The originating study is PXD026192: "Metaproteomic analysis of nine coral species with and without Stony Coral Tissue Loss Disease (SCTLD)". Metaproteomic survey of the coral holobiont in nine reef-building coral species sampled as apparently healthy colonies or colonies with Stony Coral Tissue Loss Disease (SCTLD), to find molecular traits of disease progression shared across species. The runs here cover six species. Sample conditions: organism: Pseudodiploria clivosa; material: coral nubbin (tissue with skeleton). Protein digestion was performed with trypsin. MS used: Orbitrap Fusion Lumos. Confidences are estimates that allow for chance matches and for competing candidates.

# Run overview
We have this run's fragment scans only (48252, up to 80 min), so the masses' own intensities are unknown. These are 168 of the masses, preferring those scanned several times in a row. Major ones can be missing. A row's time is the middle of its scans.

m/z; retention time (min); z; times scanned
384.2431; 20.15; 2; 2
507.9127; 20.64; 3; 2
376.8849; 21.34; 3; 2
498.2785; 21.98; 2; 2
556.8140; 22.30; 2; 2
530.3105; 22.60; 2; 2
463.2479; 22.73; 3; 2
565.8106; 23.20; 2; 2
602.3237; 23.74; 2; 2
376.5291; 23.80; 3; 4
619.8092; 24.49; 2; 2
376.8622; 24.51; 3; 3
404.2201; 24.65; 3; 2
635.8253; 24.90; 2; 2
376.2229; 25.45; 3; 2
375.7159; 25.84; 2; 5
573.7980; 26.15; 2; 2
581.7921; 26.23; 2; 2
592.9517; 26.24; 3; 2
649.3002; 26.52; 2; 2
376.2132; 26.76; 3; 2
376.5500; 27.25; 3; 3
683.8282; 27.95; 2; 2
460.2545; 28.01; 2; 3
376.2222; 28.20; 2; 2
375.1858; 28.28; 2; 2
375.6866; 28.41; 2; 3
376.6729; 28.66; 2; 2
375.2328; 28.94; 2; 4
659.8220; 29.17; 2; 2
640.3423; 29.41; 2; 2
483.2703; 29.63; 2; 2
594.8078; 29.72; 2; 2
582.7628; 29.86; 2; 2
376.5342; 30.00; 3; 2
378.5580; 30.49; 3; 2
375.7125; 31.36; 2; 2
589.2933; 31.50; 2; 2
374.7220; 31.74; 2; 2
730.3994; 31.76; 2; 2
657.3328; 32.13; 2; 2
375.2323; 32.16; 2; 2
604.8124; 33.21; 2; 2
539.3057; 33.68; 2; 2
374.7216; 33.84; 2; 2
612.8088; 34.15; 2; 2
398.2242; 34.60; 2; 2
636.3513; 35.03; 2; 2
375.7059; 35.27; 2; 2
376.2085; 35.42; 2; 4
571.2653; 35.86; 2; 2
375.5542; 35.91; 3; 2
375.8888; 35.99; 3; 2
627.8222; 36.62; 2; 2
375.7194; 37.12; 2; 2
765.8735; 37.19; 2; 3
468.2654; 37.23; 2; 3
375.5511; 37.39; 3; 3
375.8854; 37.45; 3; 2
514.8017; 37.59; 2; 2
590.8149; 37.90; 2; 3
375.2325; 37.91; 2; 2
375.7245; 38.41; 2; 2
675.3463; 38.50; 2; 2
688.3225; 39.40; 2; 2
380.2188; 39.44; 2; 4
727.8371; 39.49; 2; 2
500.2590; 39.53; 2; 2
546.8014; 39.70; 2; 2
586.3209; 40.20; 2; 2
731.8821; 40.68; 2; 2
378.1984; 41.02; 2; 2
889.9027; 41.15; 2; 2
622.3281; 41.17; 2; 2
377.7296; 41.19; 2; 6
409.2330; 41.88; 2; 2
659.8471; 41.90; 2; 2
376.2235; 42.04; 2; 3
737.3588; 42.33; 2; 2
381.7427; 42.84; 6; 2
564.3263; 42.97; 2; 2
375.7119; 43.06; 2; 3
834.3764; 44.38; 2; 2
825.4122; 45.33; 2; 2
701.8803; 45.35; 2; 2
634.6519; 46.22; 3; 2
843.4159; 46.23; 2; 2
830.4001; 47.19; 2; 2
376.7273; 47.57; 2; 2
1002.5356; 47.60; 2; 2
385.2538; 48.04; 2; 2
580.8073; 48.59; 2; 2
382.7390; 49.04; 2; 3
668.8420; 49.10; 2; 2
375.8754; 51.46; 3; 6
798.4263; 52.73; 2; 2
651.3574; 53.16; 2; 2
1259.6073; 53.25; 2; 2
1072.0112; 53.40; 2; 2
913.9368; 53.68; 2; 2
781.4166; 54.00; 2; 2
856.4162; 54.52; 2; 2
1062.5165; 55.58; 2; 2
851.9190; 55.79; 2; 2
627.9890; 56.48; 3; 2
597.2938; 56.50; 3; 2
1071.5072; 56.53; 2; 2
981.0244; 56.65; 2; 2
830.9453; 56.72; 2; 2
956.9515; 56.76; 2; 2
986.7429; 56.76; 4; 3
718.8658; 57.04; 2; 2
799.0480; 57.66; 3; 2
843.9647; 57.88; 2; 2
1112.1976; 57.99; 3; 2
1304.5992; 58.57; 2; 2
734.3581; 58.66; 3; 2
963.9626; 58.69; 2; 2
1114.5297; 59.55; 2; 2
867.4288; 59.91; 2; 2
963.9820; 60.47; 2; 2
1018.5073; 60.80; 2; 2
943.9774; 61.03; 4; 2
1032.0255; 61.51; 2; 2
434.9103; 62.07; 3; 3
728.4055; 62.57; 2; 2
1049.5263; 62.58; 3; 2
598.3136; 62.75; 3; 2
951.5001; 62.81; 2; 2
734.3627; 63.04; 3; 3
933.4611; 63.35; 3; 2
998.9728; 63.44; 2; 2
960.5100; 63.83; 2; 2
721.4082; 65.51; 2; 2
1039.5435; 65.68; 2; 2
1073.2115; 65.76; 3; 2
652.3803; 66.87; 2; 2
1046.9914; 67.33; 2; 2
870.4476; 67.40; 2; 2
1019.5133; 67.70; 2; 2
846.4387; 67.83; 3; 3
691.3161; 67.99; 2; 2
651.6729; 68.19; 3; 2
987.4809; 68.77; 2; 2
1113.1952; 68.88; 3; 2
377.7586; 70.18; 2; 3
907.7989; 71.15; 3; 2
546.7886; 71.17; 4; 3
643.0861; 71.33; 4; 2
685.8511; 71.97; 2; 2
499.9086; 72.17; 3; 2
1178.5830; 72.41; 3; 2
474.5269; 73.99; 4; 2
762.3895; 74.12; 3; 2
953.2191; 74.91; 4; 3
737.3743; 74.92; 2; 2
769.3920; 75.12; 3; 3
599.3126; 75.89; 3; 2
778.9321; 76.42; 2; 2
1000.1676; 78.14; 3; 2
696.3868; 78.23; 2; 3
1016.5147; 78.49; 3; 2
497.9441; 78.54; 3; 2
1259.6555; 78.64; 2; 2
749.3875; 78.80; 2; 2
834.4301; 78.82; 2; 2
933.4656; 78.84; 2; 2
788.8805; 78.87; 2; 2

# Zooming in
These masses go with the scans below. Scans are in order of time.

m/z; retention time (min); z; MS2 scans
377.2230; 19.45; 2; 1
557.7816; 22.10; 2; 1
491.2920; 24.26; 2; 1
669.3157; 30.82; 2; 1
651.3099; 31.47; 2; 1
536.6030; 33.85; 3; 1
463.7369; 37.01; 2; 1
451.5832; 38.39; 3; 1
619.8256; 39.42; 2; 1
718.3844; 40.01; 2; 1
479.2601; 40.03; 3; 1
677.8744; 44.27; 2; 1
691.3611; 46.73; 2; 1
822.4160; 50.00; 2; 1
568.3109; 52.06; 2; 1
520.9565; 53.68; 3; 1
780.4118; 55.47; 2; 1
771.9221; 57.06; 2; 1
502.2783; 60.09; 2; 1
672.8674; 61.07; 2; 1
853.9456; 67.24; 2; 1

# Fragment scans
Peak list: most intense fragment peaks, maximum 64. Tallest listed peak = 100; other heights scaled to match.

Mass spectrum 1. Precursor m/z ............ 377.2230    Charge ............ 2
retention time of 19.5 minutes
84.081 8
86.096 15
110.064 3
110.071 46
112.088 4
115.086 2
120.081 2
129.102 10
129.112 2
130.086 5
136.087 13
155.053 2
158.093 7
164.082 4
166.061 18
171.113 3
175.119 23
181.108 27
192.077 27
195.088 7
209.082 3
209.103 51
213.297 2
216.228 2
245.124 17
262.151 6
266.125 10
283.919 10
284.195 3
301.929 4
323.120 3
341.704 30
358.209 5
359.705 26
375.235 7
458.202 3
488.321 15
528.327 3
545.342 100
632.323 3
Best hit: HAGILSR
Reliability: moderate
Close rivals: AHGILSR (very low)
These differ by one swap of neighbours.
Fragment annotation for the leading candidate: immonium L/I 86.096, immonium H 110.071, immonium R-NH3 112.088, immonium R 129.112, y1-NH3 158.093, GI internal 171.113, y1 175.119, a2 181.108, b2 209.103, y2-NH3 245.124, y2 262.151, b3 266.125, GIL internal 284.195, y3-NH3 358.209, y3 375.235, y4 488.321, y5 545.342

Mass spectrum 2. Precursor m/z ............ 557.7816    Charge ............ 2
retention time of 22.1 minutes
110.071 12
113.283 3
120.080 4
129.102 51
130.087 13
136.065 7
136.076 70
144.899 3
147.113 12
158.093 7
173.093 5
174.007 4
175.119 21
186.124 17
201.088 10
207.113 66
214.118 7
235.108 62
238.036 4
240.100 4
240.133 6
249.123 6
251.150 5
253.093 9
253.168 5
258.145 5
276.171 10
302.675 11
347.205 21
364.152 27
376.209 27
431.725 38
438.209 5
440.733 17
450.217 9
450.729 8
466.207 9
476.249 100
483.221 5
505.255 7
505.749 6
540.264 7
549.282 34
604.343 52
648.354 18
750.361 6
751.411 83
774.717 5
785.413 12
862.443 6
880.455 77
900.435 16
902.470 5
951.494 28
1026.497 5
Best hit: YAEFKEATR
Reliability: very high
Fragment annotation: immonium F 120.080, immonium Y 136.076, y1-NH3 158.093, AT internal 173.093, y1 175.119, AE internal 201.088, a2 207.113, b2 235.108, KE-H2O internal 240.133, KE internal 258.145, y2 276.171, y5++ 302.675, y3 347.205, b3 364.152, y6++ 376.209, y7-H2O++ 431.725, y7++ 440.733, y4 476.249, y5 604.343, y6 751.411, y7-H2O 862.443, y7 880.455, y8 951.494

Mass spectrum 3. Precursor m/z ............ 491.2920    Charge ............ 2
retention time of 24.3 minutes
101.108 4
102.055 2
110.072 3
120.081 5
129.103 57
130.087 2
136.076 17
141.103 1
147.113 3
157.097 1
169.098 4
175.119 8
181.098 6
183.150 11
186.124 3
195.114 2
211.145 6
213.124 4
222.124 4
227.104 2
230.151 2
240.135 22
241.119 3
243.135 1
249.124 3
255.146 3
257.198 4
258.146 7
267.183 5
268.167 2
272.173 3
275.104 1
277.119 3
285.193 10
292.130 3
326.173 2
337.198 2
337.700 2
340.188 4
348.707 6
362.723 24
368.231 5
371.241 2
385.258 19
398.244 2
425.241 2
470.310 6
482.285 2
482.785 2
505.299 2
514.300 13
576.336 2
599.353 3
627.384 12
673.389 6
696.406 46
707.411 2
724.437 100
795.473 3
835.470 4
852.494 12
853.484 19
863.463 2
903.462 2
Best hit: KEPLEPLR
Reliability: very high
Fragment annotation: a1 101.108, immonium E 102.055, y1 175.119, PL-CO internal 183.150, PL internal 211.145, EP internal 227.104, a2 230.151, b2-H2O 240.135, b2-NH3 241.119, LE internal 243.135, b2 258.146, EPL internal 340.188, y6++ 362.723, y3-NH3 368.231, y3 385.258, precursor-H2O++ 482.285, precursor-H2O++ isotope 482.785, y4 514.300, y5 627.384, y6-NH3 707.411, y6 724.437, y7-H2O 835.470, y7 853.484

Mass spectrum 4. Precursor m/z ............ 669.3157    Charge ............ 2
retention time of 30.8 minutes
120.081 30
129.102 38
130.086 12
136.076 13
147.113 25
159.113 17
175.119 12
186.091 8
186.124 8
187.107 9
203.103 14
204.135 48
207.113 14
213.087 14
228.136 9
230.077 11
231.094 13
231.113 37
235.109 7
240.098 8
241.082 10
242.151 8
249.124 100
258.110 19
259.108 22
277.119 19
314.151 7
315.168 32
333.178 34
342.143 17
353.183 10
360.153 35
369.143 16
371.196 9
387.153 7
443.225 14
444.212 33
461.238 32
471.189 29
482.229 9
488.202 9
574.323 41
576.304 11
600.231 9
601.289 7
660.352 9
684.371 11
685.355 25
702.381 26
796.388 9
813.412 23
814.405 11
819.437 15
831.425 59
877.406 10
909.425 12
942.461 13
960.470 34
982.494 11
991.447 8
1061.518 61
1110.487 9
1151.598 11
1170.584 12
Best hit: EFTEEQLKEGQ
Reliability: very high
Fragment annotation: immonium F 120.081, EQ-H2O internal 240.098, QL internal 242.151, a2 249.124, EQ internal 258.110, b2-H2O 259.108, b2 277.119, KEG internal 315.168, EQL-H2O internal 353.183, b3-H2O 360.153, EEQ-H2O internal 369.143, EQL internal 371.196, EEQ internal 387.153, y4-H2O 443.225, y4-NH3 444.212, y4 461.238, TEEQ internal 488.202, y5 574.323, y6-H2O 684.371, y6-NH3 685.355, y6 702.381, y7-H2O 813.412, y7-NH3 814.405, y7 831.425, b7 877.406, y8-H2O 942.461, y8 960.470, y9 1061.518

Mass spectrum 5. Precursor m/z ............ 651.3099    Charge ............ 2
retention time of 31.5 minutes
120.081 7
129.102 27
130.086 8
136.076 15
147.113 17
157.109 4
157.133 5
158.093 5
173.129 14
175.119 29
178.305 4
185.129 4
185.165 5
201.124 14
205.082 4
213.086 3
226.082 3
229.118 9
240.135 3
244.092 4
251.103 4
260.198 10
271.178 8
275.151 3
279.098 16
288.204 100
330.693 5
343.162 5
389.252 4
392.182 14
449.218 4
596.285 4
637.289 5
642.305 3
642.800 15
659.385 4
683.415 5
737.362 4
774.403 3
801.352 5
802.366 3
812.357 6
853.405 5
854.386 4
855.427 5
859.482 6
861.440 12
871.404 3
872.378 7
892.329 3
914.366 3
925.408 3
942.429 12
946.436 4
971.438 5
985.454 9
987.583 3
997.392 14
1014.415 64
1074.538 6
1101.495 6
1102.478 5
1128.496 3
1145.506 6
Best hit: RYEFSESDLR
Reliability: very high
Fragment annotation: immonium F 120.081, immonium Y 136.076, y1-H2O 157.109, y1-NH3 158.093, y1 175.119, DL-CO internal 201.124, DL internal 229.118, y2-NH3 271.178, y2 288.204, b3 449.218, b4 596.285, precursor-H2O++ 642.305, precursor-NH3++ 642.800, b6 812.357, y7 853.405, b8-NH3 997.392, b8 1014.415, y9-NH3 1128.496, y9 1145.506

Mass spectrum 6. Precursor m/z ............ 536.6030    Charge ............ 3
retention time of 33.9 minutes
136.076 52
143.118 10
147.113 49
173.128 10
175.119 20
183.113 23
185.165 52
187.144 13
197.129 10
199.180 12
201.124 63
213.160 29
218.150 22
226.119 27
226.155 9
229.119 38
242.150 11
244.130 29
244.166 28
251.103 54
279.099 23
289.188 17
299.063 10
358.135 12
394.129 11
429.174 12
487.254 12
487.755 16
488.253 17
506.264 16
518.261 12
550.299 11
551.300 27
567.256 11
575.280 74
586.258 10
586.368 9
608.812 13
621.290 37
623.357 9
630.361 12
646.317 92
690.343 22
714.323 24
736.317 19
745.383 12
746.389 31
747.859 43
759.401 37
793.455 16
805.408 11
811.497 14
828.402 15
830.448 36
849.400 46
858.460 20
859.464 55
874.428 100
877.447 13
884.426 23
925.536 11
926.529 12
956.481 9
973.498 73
Best hit: IDYDKVDIAGNDAAK
Reliability: very high
Fragment annotation: immonium Y 136.076, y1 147.113, a2 201.124, y2 218.150, b2 229.119, IAG internal 242.150, DK internal 244.130, DY-CO internal 251.103, DY internal 279.099, y3 289.188, AGND internal 358.135, y10++ 487.254, YDKV internal 506.264, y5 518.261, y11++ 551.300, y6 575.280, y12++ 608.812, y7 646.317, y13++ 690.343, y14++ 747.859, y8 759.401, b7 849.400, y9 874.428, y10 973.498

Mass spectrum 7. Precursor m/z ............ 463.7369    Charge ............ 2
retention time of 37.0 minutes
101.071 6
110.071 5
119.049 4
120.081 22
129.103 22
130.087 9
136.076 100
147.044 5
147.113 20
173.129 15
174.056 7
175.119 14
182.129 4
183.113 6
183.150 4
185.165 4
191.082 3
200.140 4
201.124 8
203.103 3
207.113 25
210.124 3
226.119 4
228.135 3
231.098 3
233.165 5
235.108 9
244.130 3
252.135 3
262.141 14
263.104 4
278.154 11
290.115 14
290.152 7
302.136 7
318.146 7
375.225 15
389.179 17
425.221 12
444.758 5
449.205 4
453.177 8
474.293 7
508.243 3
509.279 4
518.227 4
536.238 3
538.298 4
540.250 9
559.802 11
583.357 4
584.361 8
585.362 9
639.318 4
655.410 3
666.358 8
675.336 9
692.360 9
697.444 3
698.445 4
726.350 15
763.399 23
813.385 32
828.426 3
Best hit: ISSVDFMK
Reliability: very high
Fragment annotation: immonium F 120.081, y1-H2O 129.103, y1-NH3 130.087, y1 147.113, a2 173.129, b2-H2O 183.113, b2 201.124, y2 278.154, SVD internal 302.136, y3 425.221, SVDF internal 449.205, y4 540.250, y5 639.318, y6 726.350, y7 813.385

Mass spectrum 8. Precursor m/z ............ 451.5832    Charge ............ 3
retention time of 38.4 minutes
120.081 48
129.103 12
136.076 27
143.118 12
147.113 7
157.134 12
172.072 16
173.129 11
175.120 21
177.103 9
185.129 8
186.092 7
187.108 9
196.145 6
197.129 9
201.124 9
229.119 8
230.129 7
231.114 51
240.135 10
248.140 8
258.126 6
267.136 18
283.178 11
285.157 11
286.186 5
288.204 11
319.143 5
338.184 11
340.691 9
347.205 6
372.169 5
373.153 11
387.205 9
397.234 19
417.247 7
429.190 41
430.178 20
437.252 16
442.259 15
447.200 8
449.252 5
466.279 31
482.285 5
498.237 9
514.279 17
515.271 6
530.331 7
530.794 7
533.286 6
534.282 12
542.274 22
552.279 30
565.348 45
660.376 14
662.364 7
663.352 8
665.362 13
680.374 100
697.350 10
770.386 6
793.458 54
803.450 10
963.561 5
Best hit: unidentified

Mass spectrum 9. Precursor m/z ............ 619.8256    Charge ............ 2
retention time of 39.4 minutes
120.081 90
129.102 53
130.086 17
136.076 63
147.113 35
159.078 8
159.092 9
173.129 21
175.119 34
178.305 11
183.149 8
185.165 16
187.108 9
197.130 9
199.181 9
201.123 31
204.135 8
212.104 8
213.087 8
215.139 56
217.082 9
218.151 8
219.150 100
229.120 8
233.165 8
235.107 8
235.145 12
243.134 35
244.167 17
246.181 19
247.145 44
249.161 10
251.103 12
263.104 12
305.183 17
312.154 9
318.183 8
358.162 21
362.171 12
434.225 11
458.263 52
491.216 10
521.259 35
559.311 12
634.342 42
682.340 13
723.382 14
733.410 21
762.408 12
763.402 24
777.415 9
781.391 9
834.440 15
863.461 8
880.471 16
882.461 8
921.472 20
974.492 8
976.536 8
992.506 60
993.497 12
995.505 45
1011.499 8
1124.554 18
Best hit: FVASAGFTPDVK
Reliability: very high
Fragment annotation: immonium F 120.081, y1-H2O 129.102, y1-NH3 130.086, y1 147.113, a2 219.150, y2 246.181, b2 247.145, PDV internal 312.154, b3 318.183, y4 458.263, y5 559.311, y7 763.402, b8 781.391, y8 834.440, y9 921.472, y10-H2O 974.492, y10 992.506

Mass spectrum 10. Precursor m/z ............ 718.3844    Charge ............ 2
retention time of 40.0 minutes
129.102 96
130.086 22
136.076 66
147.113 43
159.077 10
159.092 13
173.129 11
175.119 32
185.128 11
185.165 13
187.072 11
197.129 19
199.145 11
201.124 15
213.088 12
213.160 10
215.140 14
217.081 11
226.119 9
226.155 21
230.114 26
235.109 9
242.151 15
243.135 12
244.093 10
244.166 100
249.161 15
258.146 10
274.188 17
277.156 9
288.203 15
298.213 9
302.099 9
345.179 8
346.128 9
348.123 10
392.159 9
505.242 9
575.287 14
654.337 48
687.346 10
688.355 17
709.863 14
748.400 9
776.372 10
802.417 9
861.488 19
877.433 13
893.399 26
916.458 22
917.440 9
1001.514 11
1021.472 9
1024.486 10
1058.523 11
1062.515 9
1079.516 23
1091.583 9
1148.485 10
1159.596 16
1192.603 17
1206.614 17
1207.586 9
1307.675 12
Best hit: KSDMILNNYLPK
Reliability: very high
Fragment annotation: y1-H2O 129.102, y1-NH3 130.086, immonium Y 136.076, y1 147.113, y2-H2O 226.155, y2 244.166, NNY internal 392.159, LNNY internal 505.242, b5 575.287, y11++ 654.337, y6 748.400, b7 802.417, y7 861.488, b8 916.458, b9 1079.516, b10 1192.603, y11 1307.675

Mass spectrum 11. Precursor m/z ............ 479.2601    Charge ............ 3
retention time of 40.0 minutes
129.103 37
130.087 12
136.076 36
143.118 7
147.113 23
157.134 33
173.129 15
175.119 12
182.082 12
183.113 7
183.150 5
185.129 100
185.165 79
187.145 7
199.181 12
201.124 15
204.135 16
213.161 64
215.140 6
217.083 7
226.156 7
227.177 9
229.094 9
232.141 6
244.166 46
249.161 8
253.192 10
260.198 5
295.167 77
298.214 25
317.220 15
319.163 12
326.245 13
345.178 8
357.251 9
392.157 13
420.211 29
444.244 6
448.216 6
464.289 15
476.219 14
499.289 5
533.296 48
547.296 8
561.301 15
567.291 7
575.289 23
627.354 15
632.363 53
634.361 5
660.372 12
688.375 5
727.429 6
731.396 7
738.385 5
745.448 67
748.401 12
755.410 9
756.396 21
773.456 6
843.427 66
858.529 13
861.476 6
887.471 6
Same neutral mass as scan 10, in a different charge state and at about the same time. The peaks in common include scan 10's b5, y1, y2 and y6.
Best hit: KSDMILNNYLPK
Reliability: high
Fragment annotation: y1-H2O 129.103, y1-NH3 130.087, immonium Y 136.076, y1 147.113, y2-H2O 226.156, y2 244.166, y3 357.251, a5 547.296, b5 575.289, y5 634.361, b6 688.375, y6 748.401

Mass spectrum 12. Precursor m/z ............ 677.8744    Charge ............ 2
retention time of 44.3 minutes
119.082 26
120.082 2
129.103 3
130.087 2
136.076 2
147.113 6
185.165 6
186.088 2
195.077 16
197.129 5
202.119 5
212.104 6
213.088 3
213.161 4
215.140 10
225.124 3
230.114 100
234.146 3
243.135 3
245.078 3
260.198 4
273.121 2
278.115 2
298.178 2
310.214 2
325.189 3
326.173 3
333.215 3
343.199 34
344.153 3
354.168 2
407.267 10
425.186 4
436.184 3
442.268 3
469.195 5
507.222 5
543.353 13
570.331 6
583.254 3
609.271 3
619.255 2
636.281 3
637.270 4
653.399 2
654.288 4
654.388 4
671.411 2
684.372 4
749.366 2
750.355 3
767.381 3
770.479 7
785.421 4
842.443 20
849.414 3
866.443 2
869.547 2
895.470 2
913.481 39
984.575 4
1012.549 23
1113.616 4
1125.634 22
Best hit: QLSLQNTYFLK
Reliability: very high
Fragment annotation: immonium F 120.082, y1-H2O 129.103, y1-NH3 130.087, immonium Y 136.076, y1 147.113, b2-NH3 225.124, y2 260.198, y3 407.267, b4 442.268, b5 570.331, b6 684.372, b7 785.421, y7-H2O 895.470, y7 913.481

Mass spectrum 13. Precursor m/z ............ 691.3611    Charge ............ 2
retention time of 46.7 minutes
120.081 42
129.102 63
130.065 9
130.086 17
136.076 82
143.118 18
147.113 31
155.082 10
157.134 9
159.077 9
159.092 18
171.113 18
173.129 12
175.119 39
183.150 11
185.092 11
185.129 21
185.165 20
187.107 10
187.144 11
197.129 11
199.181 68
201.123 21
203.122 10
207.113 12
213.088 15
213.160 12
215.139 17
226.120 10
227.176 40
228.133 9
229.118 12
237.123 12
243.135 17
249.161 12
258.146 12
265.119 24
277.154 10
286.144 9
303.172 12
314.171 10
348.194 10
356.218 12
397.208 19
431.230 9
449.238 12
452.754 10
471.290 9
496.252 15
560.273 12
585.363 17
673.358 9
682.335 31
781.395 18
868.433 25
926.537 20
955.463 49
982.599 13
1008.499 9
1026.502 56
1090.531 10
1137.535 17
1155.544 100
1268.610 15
Best hit: ILEASSVWASYR
Reliability: very high
Fragment annotation: immonium Y 136.076, AS internal 159.077, immonium W 159.092, y1 175.119, SV internal 187.107, a2 199.181, LE-CO internal 215.139, b2 227.176, LE internal 243.135, LEA internal 314.171, b3 356.218, y4 496.252, y5 682.335, y6 781.395, y7 868.433, y8 955.463, y9-H2O 1008.499, y9 1026.502, y10-H2O 1137.535, y10 1155.544

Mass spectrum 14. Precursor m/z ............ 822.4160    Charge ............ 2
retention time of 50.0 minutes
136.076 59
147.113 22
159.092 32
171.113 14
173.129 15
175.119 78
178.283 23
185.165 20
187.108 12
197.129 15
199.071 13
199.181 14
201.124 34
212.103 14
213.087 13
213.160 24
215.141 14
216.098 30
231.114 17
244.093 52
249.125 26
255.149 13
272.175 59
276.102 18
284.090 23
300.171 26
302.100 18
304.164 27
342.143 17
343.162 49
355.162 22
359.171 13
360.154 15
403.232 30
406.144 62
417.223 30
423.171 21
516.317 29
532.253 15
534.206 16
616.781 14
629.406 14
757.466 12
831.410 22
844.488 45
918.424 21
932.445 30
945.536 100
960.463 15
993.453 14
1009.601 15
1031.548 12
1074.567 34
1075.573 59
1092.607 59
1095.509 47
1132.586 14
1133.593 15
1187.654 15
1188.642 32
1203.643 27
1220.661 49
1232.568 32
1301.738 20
Best hit: EFM(ox)QFTSQILVER
Reliability: high
Fragment annotation: y1 175.119, a2 249.125, y2 304.164, b3-CH4SO 360.154, y3 403.232, b3-H2O 406.144, FM(ox)Q internal 423.171, y4 516.317, b4-H2O 534.206, y5 629.406, y6 757.466, y7 844.488, y8 945.536, y9-NH3 1075.573, y9 1092.607, y10-NH3 1203.643, y10 1220.661

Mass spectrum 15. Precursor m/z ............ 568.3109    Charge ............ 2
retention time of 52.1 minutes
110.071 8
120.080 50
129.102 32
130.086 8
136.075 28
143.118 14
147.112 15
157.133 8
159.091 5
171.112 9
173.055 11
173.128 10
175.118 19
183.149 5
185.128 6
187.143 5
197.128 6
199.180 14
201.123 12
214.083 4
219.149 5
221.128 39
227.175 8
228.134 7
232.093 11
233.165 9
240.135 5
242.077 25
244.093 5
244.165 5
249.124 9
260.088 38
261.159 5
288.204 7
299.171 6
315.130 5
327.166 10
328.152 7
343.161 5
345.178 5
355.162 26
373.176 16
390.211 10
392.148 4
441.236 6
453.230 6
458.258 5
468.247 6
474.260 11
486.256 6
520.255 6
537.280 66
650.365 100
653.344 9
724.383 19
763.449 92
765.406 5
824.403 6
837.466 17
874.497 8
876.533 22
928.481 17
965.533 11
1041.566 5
Best hit: DGSLLLFNTR
Reliability: very high
Fragment annotation: immonium F 120.080, b2 173.055, SL-CO internal 173.128, y1 175.118, LL-CO internal 199.180, SL internal 201.123, LL internal 227.175, a3 232.093, LF-CO internal 233.165, b3-H2O 242.077, b3 260.088, LF internal 261.159, a4 345.178, b4-H2O 355.162, b4 373.176, y3 390.211, b5-H2O 468.247, b5 486.256, y4-NH3 520.255, y4 537.280, y5 650.365, y6 763.449, y7 876.533

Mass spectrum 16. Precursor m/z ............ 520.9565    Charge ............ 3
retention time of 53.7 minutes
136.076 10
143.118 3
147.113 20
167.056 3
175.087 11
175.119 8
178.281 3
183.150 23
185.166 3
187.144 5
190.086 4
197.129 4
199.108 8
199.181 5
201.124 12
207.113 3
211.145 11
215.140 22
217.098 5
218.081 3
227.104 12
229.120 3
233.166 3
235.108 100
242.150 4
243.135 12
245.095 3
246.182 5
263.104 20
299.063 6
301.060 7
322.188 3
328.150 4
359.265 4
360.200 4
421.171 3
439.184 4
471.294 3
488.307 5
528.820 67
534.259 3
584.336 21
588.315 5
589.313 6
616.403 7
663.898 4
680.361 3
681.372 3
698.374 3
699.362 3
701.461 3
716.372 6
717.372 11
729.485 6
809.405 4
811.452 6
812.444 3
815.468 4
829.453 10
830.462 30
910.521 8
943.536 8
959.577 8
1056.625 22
Best hit: no reliable match

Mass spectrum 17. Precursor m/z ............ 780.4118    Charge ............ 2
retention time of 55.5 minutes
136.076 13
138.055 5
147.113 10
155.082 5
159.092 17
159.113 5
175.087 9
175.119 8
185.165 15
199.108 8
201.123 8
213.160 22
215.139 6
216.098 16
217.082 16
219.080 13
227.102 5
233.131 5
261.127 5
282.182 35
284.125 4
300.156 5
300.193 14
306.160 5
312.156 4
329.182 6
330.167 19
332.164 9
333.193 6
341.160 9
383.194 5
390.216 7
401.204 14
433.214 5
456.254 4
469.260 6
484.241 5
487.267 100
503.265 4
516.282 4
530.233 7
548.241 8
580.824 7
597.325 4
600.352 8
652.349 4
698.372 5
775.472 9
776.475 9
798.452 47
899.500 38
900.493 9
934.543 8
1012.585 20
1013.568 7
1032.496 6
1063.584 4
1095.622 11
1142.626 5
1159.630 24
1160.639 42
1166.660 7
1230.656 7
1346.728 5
Best hit: TN(deam)LAM(ox)ITPTLPGWK
Reliability: very high
Fragment annotation: y1 147.113, PG internal 155.082, immonium W 159.092, TP internal 199.108, IT internal 215.139, b2 217.082, AM(ox) internal 219.080, M(ox)I-CO internal 233.131, M(ox)I internal 261.127, N(deam)LA internal 300.156, b3-H2O 312.156, b3 330.167, LAM(ox) internal 332.164, y2 333.193, PGW internal 341.160, b4-H2O 383.194, y3 390.216, b4 401.204, AM(ox)IT internal 433.214, y4-H2O 469.260, b5-CH4SO 484.241, y4 487.267, b5-H2O 530.233, b5 548.241, b6-CH4SO 597.325, y5 600.352, PTLPGW internal 652.349, b7-CH4SO 698.372, y7 798.452, y8 899.500, y9 1012.585, y10-CH4SO 1095.622, y10 1159.630, y11-CH4SO 1166.660, y11 1230.656

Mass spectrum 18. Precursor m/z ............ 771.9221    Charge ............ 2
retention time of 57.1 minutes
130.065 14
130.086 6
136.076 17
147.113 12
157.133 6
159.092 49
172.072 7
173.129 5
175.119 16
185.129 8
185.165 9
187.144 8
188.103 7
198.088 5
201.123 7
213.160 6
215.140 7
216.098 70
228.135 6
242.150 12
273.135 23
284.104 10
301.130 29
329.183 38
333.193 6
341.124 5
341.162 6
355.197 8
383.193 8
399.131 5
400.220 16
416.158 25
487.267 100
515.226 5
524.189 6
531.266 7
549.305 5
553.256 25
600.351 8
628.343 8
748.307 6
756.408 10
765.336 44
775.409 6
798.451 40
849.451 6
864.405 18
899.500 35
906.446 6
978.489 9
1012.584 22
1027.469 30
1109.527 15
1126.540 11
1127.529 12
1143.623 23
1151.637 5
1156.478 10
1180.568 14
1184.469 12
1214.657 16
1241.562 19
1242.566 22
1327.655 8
Compared with scan 17, this peptide measures about 16.98 Da lighter. Shared peaks include that scan's y1, y2, y4, y5, y7, y8 and y9. Shifted by that mass: that scan's b5 to 531.266.
Best hit: TNLAMITPTLPGWK
Reliability: very high
Fragment annotation: y1-NH3 130.086, y1 147.113, LA-CO internal 157.133, immonium W 159.092, LA internal 185.129, IT-CO internal 187.144, a2 188.103, b2-H2O 198.088, IT internal 215.140, b2 216.098, NL internal 228.135, b3 329.183, y2 333.193, PGW internal 341.162, b4-NH3 383.193, b4 400.220, y4 487.267, b5 531.266, y5 600.351, y7 798.451, y8 899.500, y9 1012.584, y10 1143.623, y11 1214.657

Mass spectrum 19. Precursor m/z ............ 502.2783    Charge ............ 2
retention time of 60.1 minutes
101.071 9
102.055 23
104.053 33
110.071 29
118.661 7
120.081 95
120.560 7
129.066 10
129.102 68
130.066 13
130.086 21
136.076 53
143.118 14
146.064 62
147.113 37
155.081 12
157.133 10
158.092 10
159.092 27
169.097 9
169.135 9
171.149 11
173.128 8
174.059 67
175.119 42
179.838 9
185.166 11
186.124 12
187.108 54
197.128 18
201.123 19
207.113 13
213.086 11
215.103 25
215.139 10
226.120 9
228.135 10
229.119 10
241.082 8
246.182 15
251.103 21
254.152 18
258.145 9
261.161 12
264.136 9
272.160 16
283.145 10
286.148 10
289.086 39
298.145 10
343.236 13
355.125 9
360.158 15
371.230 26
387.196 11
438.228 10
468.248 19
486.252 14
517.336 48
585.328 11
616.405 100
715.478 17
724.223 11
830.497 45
Best hit: (ac)-MDVVTAVVK
Reliability: very high
Fragment annotation: immonium M 104.053, y1-H2O 129.102, y1-NH3 130.086, a1 146.064, y1 147.113, b1 174.059, y2 246.182, VTA-H2O internal 254.152, VTA internal 272.160, b2 289.086, a3 360.158, VVTA internal 371.230, y5 517.336, y6 616.405, y7 715.478, y8 830.497

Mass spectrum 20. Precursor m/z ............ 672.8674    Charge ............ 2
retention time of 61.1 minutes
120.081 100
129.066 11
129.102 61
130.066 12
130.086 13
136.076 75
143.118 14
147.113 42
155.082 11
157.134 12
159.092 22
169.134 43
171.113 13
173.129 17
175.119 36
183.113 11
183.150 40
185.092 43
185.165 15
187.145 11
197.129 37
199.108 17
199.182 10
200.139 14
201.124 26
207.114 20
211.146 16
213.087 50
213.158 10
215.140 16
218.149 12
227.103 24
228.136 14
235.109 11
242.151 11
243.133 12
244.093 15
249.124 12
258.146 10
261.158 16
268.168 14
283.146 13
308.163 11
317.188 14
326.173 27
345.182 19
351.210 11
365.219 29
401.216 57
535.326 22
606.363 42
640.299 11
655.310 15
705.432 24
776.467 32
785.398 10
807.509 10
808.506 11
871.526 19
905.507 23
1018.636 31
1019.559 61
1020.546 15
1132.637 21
Best hit: DPINEAVAGLFAK
Reliability: high
Fragment annotation: immonium F 120.081, y1-H2O 129.102, y1-NH3 130.086, y1 147.113, a2 185.092, y2-H2O 200.139, y2-NH3 201.124, b2 213.087, y2 218.149, VAG internal 228.136, AVA internal 242.151, b3-H2O 308.163, b3 326.173, y3 365.219, y5 535.326, y6 606.363, b6 640.299, y7 705.432, y8 776.467, y9 905.507, y10 1019.559, y11 1132.637

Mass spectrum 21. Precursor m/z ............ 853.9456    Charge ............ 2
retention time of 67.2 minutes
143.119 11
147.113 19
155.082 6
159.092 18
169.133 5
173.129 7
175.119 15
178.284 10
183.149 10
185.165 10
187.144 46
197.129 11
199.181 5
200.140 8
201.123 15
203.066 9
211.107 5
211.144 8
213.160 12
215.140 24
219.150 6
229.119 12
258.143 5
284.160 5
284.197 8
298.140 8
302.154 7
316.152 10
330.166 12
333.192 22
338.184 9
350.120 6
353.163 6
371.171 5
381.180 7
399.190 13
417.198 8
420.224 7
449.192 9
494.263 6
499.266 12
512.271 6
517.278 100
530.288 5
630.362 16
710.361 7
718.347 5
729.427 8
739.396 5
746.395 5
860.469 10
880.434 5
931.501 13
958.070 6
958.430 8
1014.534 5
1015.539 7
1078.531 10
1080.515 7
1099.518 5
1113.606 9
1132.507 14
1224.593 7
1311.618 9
Best hit: TLDSLVM(ox)AMVIPSWK
Reliability: very high
Fragment annotation: y1 147.113, immonium W 159.092, SL-CO internal 173.129, IP-CO internal 183.149, LV-CO internal 185.165, a2 187.144, b2-H2O 197.129, SL internal 201.123, DS internal 203.066, IP internal 211.144, LV internal 213.160, b2 215.140, LD internal 229.119, LDS-H2O internal 298.140, AMV internal 302.154, LDS internal 316.152, b3 330.166, y2 333.192, M(ox)AM internal 350.120, PSW-H2O internal 353.163, PSW internal 371.171, b4-H2O 399.190, b4 417.198, y3 420.224, VM(ox)AM internal 449.192, y4-H2O 499.266, b5-H2O 512.271, y4 517.278, b5 530.288, y5 630.362, y6 729.427, y7 860.469, y8 931.501, y9 1078.531, y10-CH4SO 1113.606

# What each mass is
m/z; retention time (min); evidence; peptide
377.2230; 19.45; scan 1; HAGILSR (uncertain)
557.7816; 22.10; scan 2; YAEFKEATR
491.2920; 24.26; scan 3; KEPLEPLR
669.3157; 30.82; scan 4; EFTEEQLKEGQ
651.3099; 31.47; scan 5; RYEFSESDLR
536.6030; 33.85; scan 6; IDYDKVDIAGNDAAK
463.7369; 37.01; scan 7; ISSVDFMK
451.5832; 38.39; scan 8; unassigned
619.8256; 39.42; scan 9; FVASAGFTPDVK
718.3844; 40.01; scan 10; KSDMILNNYLPK
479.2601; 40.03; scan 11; KSDMILNNYLPK
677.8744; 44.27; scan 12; QLSLQNTYFLK
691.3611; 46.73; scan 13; ILEASSVWASYR
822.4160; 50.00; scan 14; EFM(ox)QFTSQILVER
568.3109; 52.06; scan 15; DGSLLLFNTR
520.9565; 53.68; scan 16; unassigned
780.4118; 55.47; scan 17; TN(deam)LAM(ox)ITPTLPGWK
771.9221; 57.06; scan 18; TNLAMITPTLPGWK
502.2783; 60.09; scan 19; (ac)-MDVVTAVVK
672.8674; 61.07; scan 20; DPINEAVAGLFAK
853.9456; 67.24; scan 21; TLDSLVM(ox)AMVIPSWK